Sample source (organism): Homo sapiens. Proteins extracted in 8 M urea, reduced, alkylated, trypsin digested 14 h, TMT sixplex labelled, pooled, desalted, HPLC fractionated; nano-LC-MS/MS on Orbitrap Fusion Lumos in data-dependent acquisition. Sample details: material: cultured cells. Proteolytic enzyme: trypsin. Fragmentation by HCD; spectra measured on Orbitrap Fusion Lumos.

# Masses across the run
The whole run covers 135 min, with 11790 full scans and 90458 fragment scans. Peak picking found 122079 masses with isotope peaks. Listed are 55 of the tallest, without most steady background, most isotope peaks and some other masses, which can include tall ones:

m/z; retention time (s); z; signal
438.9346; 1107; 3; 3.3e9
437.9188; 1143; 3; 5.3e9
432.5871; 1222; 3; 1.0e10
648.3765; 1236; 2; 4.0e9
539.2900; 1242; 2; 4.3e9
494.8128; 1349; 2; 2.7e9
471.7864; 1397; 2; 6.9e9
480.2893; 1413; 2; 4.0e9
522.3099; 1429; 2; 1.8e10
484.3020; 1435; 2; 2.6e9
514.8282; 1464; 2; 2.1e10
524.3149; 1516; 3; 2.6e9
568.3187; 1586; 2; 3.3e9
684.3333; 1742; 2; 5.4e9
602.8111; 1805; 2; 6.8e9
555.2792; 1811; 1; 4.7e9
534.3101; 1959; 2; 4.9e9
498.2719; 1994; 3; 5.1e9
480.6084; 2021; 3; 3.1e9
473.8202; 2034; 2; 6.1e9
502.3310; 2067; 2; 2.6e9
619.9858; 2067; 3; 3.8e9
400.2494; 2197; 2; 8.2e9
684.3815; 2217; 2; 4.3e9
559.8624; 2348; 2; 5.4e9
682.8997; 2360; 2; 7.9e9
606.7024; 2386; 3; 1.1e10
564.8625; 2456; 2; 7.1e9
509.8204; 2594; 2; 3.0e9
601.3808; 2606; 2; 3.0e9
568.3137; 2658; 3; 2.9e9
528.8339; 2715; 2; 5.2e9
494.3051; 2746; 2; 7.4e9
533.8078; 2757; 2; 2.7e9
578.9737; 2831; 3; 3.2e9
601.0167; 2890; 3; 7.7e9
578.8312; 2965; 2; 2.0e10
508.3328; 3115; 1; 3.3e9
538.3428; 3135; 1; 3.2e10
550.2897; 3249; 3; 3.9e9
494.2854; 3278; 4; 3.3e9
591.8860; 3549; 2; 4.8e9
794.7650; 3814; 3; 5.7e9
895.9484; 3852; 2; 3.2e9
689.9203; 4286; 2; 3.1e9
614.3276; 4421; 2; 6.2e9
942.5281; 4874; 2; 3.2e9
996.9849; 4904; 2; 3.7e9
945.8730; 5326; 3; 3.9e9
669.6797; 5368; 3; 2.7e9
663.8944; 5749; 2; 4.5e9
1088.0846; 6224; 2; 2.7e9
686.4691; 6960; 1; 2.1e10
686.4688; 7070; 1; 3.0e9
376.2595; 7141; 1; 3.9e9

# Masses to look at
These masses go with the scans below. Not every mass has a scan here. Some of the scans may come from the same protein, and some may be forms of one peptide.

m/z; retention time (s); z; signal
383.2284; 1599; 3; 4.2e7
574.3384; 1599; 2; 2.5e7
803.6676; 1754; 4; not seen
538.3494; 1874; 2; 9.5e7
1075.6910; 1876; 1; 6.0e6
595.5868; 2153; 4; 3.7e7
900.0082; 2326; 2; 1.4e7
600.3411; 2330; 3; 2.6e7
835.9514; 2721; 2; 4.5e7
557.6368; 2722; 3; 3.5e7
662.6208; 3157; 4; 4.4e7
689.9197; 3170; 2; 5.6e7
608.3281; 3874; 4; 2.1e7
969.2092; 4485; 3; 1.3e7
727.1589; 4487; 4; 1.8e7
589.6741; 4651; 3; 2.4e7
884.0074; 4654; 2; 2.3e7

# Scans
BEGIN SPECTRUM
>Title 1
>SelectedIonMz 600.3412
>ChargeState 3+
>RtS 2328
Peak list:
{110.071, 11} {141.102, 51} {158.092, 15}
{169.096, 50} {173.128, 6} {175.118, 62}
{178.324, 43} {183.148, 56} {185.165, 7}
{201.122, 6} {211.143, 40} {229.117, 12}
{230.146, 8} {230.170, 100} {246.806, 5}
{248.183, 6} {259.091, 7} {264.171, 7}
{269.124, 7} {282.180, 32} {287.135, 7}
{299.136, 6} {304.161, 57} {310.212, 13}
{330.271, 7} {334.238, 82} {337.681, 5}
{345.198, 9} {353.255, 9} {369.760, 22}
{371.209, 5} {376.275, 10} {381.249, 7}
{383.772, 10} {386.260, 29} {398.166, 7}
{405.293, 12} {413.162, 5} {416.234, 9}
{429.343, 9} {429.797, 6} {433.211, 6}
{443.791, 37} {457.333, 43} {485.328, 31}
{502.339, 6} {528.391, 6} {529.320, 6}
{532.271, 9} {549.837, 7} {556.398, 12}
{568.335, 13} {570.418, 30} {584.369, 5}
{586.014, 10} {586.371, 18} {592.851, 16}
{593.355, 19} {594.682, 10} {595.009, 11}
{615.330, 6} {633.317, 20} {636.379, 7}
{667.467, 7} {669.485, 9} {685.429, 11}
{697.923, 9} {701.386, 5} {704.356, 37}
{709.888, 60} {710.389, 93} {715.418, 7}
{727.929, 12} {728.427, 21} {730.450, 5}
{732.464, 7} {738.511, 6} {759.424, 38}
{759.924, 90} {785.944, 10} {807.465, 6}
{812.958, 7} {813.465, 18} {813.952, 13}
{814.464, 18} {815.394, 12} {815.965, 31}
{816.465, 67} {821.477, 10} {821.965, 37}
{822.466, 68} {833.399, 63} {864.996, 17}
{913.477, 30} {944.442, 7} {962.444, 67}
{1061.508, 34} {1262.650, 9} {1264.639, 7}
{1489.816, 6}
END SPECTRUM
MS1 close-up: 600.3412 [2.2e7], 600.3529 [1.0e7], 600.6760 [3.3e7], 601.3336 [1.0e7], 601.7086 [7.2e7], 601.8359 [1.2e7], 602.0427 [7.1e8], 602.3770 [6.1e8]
Proposed peptides:
1. APLVK[+229.1629]VEEATVEER (99%)
Protein: Ensconsin (MAP7, Q14244)
Assigned peaks:
a2+: 141.10
y1-NH3+: 158.09
b2+: 169.10
y1+: 175.12
cleaved tag: 230.17
b3-H2O+: 264.17
b3+: 282.18
y2-NH3+: 287.14
y2+: 304.16
int(PLV): 310.21
a4+: 353.26
b5++: 369.76
b4+: 381.25
y4+: 532.27
int(VK[+229.1629]V): 556.40
int(LVK[+229.1629]): 570.42
int(K[+229.1629]VE): 586.37
y5+: 633.32
int(PLVK[+229.1629]): 667.47
int(LVK[+229.1629]V): 669.49
y6+: 704.36
y10++: 709.89
y10++ 13C: 710.39
int(K[+229.1629]VEE): 715.42
b5+: 738.51
y11++: 759.42
b13++: 812.96
y7-H2O+: 815.39
y12++: 815.97
y7+: 833.40
y8-H2O+: 944.44
y8+: 962.44
y9+: 1061.51

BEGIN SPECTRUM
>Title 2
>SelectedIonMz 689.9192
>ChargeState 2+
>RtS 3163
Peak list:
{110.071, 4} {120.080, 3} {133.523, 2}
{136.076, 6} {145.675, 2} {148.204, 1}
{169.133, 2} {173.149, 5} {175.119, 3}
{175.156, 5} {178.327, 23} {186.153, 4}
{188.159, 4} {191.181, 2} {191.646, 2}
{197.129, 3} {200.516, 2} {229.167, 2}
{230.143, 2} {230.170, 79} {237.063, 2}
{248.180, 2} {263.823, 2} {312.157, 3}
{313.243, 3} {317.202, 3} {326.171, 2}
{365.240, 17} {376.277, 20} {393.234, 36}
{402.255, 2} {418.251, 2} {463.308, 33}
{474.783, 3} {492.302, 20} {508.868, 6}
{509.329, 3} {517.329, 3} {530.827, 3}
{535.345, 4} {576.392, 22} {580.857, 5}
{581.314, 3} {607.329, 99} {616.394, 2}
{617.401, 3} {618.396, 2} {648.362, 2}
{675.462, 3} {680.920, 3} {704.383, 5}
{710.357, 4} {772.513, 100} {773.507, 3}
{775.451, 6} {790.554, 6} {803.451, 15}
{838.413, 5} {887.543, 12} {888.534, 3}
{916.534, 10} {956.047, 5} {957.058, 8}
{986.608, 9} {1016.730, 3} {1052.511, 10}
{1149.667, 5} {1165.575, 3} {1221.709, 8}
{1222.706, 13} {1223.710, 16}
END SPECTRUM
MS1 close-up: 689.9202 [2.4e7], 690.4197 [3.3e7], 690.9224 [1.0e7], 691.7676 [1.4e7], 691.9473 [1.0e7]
Proposed peptides:
1. [+229.1629]-YVDPVISK[+229.1629] (99%)
Protein: Ensconsin (MAP7, Q14244)
Assigned peaks:
imm Y: 136.08
int(PV-CO): 169.13
int(PV): 197.13
cleaved tag: 230.17
int(VDP): 312.16
a1+: 365.24
y1+: 376.28
b1+: 393.23
y2+: 463.31
b2+: 492.30
y3+: 576.39
b3+: 607.33
y4+: 675.46
precursor-H2O++: 680.92
b4+: 704.38
y5+: 772.51
a5+: 775.45
b5+: 803.45
y6+: 887.54
a6+: 888.53
b6+: 916.53
y7+: 986.61

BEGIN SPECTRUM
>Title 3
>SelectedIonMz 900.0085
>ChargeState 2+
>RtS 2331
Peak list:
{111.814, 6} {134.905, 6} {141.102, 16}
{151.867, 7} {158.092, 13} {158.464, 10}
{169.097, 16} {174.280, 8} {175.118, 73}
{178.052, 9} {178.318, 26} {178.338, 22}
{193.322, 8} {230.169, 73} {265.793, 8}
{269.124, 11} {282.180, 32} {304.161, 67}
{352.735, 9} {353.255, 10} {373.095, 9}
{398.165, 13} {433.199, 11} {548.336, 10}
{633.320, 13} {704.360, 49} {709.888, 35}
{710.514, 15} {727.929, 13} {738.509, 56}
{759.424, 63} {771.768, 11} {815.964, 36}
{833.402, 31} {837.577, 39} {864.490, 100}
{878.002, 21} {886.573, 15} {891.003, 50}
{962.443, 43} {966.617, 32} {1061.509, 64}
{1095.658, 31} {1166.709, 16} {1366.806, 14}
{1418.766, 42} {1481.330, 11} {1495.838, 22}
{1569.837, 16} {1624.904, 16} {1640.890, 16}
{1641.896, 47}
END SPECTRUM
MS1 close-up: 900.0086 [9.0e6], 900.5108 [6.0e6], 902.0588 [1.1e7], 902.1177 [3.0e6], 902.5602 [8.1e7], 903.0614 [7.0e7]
The same neutral mass as scan 1, at another charge and at about the same time. Shared peaks include scan 1's y5+, y6+, y7+, y8+, y9+, y10++, y11++ and y12++.
Proposed peptides:
1. APLVK[+229.1629]VEEATVEER (99%)
Protein: Ensconsin (MAP7, Q14244)
Assigned peaks:
a2+: 141.10
y1-NH3+: 158.09
b2+: 169.10
y1+: 175.12
cleaved tag: 230.17
b3+: 282.18
y2+: 304.16
y3+: 433.20
b8++: 548.34
y5+: 633.32
y6+: 704.36
y10++: 709.89
a5+: 710.51
b5+: 738.51
y11++: 759.42
y12++: 815.96
y7+: 833.40
b6+: 837.58
y13++: 864.49
precursor-H2O++: 891.00
y8+: 962.44
b7+: 966.62
y9+: 1061.51
b8+: 1095.66
b9+: 1166.71
b11+: 1366.81
y10+: 1418.77
b12+: 1495.84
b13+: 1624.90

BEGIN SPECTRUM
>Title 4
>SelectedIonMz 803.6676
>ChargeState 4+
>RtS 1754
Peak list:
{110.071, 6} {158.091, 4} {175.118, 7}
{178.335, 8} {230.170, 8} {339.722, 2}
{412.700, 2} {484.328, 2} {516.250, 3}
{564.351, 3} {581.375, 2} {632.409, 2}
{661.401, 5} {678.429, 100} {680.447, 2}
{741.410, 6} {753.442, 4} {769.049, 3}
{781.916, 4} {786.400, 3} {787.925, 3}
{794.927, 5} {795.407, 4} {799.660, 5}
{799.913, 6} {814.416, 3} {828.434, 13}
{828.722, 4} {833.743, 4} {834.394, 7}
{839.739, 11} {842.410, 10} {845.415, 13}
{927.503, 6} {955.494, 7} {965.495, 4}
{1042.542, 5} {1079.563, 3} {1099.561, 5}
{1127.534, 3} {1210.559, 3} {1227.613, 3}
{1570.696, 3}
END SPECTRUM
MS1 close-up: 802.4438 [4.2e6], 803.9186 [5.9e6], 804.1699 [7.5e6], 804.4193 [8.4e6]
Proposed peptides:
1. NASSRPASAISGQNNNHSGNK[+229.1629]PDPPPVLR (90%)
Protein: Ensconsin (MAP7, Q14244)
Assigned peaks:
imm H: 110.07
a2+: 158.09
y1+: 175.12
cleaved tag: 230.17
y6++: 339.72
b9-H2O++: 412.70
y4+: 484.33
b5+: 516.25
y5-NH3+: 564.35
y5+: 581.38
y6-NH3+: 661.40
y6+: 678.43
y12++: 753.44
a9+: 814.42
b9+: 842.41
b23+++: 845.42
y15-NH3++: 927.50
b10+: 955.49
b11+: 1042.54
b12+: 1099.56
b13-NH3+: 1210.56
b13+: 1227.61

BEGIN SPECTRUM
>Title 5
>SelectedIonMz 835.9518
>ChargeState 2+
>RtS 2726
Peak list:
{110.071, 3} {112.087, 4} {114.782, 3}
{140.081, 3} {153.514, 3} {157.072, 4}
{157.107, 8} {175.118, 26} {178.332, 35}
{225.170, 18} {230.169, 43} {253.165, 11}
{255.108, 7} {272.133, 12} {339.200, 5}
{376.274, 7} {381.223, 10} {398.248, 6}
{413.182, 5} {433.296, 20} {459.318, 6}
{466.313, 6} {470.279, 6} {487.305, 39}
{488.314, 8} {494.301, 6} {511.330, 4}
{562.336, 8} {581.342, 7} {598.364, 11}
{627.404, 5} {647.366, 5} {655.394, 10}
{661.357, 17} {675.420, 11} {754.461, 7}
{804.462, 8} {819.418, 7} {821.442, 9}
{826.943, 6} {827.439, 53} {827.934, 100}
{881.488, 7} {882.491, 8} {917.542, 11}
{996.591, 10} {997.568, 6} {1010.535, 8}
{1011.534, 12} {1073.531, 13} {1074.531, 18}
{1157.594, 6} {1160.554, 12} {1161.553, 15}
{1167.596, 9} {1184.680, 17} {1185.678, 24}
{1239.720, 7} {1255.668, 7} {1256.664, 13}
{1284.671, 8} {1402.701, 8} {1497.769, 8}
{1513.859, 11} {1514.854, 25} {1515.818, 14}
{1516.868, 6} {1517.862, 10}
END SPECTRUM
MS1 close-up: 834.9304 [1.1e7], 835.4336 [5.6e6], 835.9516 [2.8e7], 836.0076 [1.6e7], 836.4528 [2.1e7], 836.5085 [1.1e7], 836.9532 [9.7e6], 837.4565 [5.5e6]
Proposed peptides:
1. RLQLSPWESSVVNR (99%)
Protein: Ensconsin (MAP7, Q14244)
Assigned peaks:
imm R-NH3: 112.09
y1-H2O+: 157.11
y1+: 175.12
b2-NH3+: 253.17
y2-NH3+: 272.13
b3-NH3+: 381.22
b3+: 398.25
int(PWE): 413.18
b4-NH3+: 494.30
b4+: 511.33
b5-NH3+: 581.34
b5+: 598.36
y6+: 661.36
precursor-H2O++: 826.94
precursor-NH3++: 827.44
precursor-NH3++ 13C: 827.93
b7+: 881.49
b8+: 1010.54
y9+: 1073.53
y10+: 1160.55
y10+ 13C: 1161.55
y13-NH3+: 1497.77

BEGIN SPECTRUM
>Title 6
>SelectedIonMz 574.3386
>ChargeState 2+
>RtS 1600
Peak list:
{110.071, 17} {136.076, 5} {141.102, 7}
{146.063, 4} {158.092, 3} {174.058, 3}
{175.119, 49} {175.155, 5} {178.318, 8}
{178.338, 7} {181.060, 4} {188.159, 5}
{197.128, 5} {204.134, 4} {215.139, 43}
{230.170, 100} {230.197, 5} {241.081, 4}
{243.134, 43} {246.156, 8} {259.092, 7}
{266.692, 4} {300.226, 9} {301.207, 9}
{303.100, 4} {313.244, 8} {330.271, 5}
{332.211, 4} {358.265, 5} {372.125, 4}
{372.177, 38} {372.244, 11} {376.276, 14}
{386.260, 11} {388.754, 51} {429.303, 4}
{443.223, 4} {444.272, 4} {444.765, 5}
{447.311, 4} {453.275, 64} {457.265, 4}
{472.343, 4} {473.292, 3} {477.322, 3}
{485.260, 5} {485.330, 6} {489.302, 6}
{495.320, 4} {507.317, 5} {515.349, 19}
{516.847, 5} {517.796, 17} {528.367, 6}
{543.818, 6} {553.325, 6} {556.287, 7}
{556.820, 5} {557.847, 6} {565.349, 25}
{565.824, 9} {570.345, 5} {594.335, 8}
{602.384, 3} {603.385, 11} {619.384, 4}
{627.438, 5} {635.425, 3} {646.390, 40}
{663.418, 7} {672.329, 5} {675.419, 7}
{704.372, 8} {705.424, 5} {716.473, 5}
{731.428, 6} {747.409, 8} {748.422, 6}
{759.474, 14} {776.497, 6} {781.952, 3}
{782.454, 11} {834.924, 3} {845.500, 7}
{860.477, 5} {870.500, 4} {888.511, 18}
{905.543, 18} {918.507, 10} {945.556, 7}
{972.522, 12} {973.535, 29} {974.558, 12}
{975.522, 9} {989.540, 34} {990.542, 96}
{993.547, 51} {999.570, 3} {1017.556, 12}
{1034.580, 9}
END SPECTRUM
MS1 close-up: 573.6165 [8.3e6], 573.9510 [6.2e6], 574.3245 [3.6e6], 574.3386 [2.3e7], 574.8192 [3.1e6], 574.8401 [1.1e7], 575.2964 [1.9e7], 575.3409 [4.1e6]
Proposed peptides:
1. LEEIMK[+229.1629]R (90%)
Protein: Ensconsin (MAP7, Q14244) (or a close relative)
Assigned peaks:
y1-NH3+: 158.09
y1+: 175.12
a2+: 215.14
cleaved tag: 230.17
b2+: 243.13
b3+: 372.18
y4++: 388.75
y5-H2O++: 444.27
y5-NH3++: 444.77
y5++: 453.28
a4+: 457.27
b4+: 485.26
y2-NH3+: 515.35
y6++: 517.80
precursor-NH3++: 565.82
y3-NH3+: 646.39
y3+: 663.42
int(EIMK[+229.1629]): 731.43
y4-NH3+: 759.47
y4+: 776.50
y5-NH3+: 888.51
y5+: 905.54
y6-NH3+: 1017.56
y6+: 1034.58

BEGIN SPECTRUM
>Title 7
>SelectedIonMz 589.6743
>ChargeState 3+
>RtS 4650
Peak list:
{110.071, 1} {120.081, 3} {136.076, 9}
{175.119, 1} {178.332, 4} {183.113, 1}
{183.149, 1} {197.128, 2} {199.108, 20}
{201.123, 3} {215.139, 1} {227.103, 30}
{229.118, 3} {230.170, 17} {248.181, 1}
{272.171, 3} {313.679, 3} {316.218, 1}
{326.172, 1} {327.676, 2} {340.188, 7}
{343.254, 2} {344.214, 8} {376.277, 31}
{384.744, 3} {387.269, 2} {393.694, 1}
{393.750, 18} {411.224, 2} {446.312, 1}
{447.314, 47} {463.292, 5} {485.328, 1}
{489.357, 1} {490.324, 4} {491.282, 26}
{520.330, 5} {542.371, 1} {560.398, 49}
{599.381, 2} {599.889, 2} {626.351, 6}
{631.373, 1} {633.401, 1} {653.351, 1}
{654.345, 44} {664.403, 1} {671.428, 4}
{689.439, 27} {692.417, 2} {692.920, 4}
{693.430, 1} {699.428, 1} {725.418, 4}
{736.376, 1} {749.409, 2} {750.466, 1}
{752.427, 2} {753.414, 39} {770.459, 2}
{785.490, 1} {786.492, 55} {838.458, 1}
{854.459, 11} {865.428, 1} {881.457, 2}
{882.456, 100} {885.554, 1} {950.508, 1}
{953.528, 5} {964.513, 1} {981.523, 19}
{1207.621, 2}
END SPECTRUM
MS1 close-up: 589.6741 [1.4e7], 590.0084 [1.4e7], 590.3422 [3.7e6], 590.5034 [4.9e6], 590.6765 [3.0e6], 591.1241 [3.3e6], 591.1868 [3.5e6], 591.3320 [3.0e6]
Proposed peptides:
1. [+229.1629]-NFYVEVPELAK[+229.1629] (99%)
Protein: Probable ATP-dependent RNA helicase DDX46 (DDX46, Q7L014)
Assigned peaks:
imm F: 120.08
imm Y: 136.08
int(VP): 197.13
int(PE-CO): 199.11
int(VE-CO): 201.12
int(PE): 227.10
int(VE): 229.12
cleaved tag: 230.17
a1+: 316.22
int(EVP): 326.17
int(PEL): 340.19
b1+: 344.21
y1+: 376.28
y5-H2O++: 384.74
y5++: 393.75
int(PELA): 411.22
y2+: 447.31
a2+: 463.29
b2+: 491.28
y3+: 560.40
a3+: 626.35
b3+: 654.35
y4-H2O+: 671.43
y4+: 689.44
a4+: 725.42
b4+: 753.41
y5+: 786.49
a5+: 854.46
b5-NH3+: 865.43
b5+: 882.46
y6+: 885.55
a6+: 953.53
b6+: 981.52
b8+: 1207.62

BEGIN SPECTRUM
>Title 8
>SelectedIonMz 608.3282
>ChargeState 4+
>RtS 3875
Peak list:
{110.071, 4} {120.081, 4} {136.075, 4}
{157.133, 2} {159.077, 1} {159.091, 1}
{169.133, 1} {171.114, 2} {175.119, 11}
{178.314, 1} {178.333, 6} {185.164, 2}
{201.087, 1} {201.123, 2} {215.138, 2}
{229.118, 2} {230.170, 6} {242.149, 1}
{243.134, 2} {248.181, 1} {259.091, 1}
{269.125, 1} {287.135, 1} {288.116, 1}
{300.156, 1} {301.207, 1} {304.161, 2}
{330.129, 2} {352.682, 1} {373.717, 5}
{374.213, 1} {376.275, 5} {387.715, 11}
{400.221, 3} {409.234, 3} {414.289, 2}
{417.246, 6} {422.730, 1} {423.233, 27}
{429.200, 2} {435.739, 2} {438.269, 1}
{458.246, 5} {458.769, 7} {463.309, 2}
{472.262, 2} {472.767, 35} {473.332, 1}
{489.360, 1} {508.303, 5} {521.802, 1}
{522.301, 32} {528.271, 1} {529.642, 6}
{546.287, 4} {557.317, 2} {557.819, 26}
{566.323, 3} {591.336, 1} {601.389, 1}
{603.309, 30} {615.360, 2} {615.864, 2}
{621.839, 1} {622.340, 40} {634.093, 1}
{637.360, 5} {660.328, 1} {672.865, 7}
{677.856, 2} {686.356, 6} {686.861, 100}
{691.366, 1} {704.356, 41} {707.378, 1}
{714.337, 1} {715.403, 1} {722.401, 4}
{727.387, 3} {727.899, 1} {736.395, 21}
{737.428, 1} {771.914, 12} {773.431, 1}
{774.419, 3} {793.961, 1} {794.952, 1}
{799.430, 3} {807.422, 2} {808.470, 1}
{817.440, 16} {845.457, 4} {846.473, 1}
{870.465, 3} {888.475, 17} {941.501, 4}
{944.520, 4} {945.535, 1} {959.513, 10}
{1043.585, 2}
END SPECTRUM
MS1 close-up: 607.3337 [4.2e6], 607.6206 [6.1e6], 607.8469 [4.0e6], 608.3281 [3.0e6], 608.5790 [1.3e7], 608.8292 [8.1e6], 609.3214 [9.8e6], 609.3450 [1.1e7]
Proposed peptides:
1. [+229.1629]-AHQAHAVVAEEVAALTGELER (99%)
Protein: Zinc finger HIT domain-containing protein 2 (ZNHIT2, Q9UHR6)
Assigned peaks:
imm H: 110.07
int(TG): 159.08
int(AV): 171.11
y1+: 175.12
int(AE): 201.09
int(EV-CO): 201.12
int(LT): 215.14
int(EV): 229.12
cleaved tag: 230.17
int(VAA): 242.15
int(EL): 243.13
int(EE): 259.09
y2-NH3+: 287.14
int(TGE): 288.12
int(VAE): 300.16
b1+: 301.21
y2+: 304.16
int(AEE): 330.13
y6++: 352.68
b5++: 387.72
y3-NH3+: 400.22
y3+: 417.25
b6++: 423.23
int(VAEE): 429.20
y8-H2O++: 435.74
b2+: 438.27
b11+++: 458.25
b7++: 472.77
b8++: 522.30
y4+: 546.29
b9++: 557.82
b3+: 566.32
y5+: 603.31
b10++: 622.34
b4+: 637.36
b11-H2O++: 677.86
b11++: 686.86
y6+: 704.36
b12-H2O++: 727.39
b12++: 736.40
b13++: 771.91
b5+: 774.42
y7-H2O+: 799.43
y7+: 817.44
b6+: 845.46
y8-H2O+: 870.47
y8+: 888.48
y9-H2O+: 941.50
b7+: 944.52
y9+: 959.51
b8+: 1043.59

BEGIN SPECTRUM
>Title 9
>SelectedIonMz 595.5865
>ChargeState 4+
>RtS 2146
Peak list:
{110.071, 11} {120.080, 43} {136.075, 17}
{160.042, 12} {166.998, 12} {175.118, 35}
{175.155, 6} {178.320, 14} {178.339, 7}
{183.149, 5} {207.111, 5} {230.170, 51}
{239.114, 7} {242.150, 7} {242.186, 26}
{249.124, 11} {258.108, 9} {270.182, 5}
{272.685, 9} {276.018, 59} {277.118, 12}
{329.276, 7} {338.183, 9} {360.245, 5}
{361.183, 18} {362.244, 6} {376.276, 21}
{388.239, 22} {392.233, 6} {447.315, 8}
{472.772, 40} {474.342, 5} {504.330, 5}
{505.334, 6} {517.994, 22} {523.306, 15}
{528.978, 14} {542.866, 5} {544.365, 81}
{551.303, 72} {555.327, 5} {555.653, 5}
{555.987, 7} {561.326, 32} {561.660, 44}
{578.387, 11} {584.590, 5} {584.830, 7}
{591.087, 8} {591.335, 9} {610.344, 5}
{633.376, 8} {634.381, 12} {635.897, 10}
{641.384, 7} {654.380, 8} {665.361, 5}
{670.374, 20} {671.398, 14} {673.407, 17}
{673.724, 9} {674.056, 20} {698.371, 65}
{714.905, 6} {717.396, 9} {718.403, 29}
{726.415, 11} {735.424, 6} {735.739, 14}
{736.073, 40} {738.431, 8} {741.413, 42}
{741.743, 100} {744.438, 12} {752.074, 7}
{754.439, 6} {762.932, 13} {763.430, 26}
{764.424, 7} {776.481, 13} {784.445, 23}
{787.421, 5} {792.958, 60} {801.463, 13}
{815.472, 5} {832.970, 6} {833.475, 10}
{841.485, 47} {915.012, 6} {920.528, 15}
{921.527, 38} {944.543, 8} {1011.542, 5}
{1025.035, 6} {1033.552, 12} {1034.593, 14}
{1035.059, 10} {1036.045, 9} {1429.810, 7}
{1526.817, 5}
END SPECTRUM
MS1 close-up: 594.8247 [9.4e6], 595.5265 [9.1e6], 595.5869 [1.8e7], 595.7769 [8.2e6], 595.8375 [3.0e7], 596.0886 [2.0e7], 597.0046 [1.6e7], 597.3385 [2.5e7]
Proposed peptides:
1. [+229.1629]-GTYFPPGK[+229.1629]EPK[+229.1629]EGER (99%)
Protein: Probable ATP-dependent RNA helicase DDX46 (DDX46, Q7L014)
Assigned peaks:
imm F: 120.08
imm Y: 136.08
y1+: 175.12
cleaved tag: 230.17
a2+: 360.25
y3+: 361.18
b2+: 388.24
y6++: 472.77
a3+: 523.31
y10+++: 528.98
b3+: 551.30
y11+++: 561.33
y11+++ 13C: 561.66
precursor-H2O++++: 591.09
precursor-NH3++++: 591.34
y12+++: 610.34
int(PGK[+229.1629]E): 641.38
a4+: 670.37
b12+++: 673.72
b12+++ 13C: 674.06
b4+: 698.37
b9++: 718.40
y9-H2O++: 735.42
b14+++: 735.74
int(PPGK[+229.1629]E): 738.43
y9++: 744.44
y10-NH3++: 784.45
y10++: 792.96
y11-NH3++: 832.97
y11-NH3++ 13C: 833.48
y11++: 841.49
y12++: 915.01
y6+: 944.54

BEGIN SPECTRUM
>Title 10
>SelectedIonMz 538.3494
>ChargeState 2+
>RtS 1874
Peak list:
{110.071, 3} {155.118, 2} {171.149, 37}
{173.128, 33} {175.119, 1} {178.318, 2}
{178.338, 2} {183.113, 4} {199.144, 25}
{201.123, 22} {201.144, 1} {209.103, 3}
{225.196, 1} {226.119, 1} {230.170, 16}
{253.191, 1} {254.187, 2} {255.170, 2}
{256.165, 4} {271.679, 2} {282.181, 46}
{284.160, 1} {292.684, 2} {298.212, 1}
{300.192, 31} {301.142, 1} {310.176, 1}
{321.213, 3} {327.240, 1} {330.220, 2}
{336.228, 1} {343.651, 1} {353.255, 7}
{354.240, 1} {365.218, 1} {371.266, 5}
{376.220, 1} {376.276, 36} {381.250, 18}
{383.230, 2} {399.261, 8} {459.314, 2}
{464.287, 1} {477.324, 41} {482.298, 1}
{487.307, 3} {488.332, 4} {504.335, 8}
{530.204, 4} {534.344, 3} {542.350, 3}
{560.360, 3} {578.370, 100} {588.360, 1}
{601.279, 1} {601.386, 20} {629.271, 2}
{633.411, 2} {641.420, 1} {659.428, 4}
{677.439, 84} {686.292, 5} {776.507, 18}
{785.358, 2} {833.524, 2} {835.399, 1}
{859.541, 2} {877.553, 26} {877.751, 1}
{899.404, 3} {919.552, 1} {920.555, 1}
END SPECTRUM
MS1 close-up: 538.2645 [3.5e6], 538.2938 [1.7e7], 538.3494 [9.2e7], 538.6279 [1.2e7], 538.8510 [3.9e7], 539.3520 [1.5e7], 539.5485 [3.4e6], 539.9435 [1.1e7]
Proposed peptides:
1. VVTVVTTK[+229.1629] (99%)
Protein: Probable ATP-dependent RNA helicase DDX46 (DDX46, Q7L014)
Assigned peaks:
a2+: 171.15
int(VT-CO): 173.13
int(VT-H2O): 183.11
b2+: 199.14
int(VT): 201.12
cleaved tag: 230.17
b3-H2O+: 282.18
b3+: 300.19
y4-H2O++: 330.22
a4+: 371.27
y1+: 376.28
b4-H2O+: 381.25
b4+: 399.26
y2-H2O+: 459.31
y2+: 477.32
y3-H2O+: 560.36
y3+: 578.37
y4-H2O+: 659.43
y4+: 677.44
y5+: 776.51
y6-H2O+: 859.54
y6+: 877.55

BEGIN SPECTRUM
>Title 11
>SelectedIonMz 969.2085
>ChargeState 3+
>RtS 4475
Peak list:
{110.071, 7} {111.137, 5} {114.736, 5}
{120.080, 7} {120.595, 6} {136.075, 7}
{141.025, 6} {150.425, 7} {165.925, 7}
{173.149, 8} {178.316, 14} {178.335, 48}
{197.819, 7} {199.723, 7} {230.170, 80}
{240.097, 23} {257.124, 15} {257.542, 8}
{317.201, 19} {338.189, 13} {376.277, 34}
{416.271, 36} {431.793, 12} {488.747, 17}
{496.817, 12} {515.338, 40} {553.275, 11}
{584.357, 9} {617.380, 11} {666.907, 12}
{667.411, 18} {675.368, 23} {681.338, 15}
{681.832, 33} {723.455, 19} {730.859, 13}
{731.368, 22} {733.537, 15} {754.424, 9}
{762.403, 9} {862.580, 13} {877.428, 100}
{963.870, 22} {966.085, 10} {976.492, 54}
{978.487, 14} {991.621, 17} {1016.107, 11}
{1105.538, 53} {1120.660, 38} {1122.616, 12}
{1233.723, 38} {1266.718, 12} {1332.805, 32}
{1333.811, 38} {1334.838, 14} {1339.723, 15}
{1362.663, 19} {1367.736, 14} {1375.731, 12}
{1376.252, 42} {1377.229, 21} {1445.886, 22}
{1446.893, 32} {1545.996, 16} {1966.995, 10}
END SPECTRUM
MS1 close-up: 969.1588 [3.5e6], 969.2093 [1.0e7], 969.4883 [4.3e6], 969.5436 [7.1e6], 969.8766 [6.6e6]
Proposed peptides:
1. [+229.1629]-SVVC[+57.0215]SDVEQQVIVIEEEK[+229.1629]K[+229.1629] (99%)
Protein: Probable ATP-dependent RNA helicase DDX46 (DDX46, Q7L014)
Assigned peaks:
cleaved tag: 230.17
int(QQ): 257.12
b1+: 317.20
y1+: 376.28
b2+: 416.27
y3++: 431.79
b3+: 515.34
y6++: 617.38
y7++: 666.91
y7++ 13C: 667.41
b4+: 675.37
y8++: 723.46
y2+: 733.54
b5+: 762.40
y3+: 862.58
b6+: 877.43
b7+: 976.49
y4+: 991.62
b8+: 1105.54
y5+: 1120.66
y6+: 1233.72
y7+: 1332.81
y7+ 13C: 1333.81
y8+: 1445.89
y8+ 13C: 1446.89

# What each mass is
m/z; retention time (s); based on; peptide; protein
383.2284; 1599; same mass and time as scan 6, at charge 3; LEEIMK[+229.1629]R; MAP7 (or a close relative)
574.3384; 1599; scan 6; LEEIMK[+229.1629]R; MAP7 (or a close relative)
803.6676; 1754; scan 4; NASSRPASAISGQNNNHSGNK[+229.1629]PDPPPVLR; MAP7
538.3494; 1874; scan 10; VVTVVTTK[+229.1629]; DDX46
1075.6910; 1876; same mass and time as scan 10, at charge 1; VVTVVTTK[+229.1629]; DDX46
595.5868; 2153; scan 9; [+229.1629]-GTYFPPGK[+229.1629]EPK[+229.1629]EGER; DDX46
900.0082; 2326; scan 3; APLVK[+229.1629]VEEATVEER; MAP7
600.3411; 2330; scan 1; APLVK[+229.1629]VEEATVEER; MAP7
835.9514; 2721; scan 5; RLQLSPWESSVVNR; MAP7
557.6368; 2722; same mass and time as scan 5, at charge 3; RLQLSPWESSVVNR; MAP7
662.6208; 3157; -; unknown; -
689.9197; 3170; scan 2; [+229.1629]-YVDPVISK[+229.1629]; MAP7
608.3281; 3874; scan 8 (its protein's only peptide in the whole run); [+229.1629]-AHQAHAVVAEEVAALTGELER; ZNHIT2 (rests on one peptide)
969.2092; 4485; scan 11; [+229.1629]-SVVC[+57.0215]SDVEQQVIVIEEEK[+229.1629]K[+229.1629]; DDX46
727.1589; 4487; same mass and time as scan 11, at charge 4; [+229.1629]-SVVC[+57.0215]SDVEQQVIVIEEEK[+229.1629]K[+229.1629]; DDX46
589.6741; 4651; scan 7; [+229.1629]-NFYVEVPELAK[+229.1629]; DDX46
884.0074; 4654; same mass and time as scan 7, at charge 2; [+229.1629]-NFYVEVPELAK[+229.1629]; DDX46

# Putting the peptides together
- Scans 1, 2, 3, 4, 5 and 6: 5 peptides of Ensconsin (MAP7, Q14244). These scans cover residues 34-62, 190-197, 215-228, 402-415 and 603-609 of its 749 residues. 1 of the peptides could also come from a close relative.
- Scans 7, 9, 10 and 11: 4 peptides of Probable ATP-dependent RNA helicase DDX46 (DDX46, Q7L014). These scans cover residues 264-271, 334-344, 587-605 and 970-984 of its 1031 residues.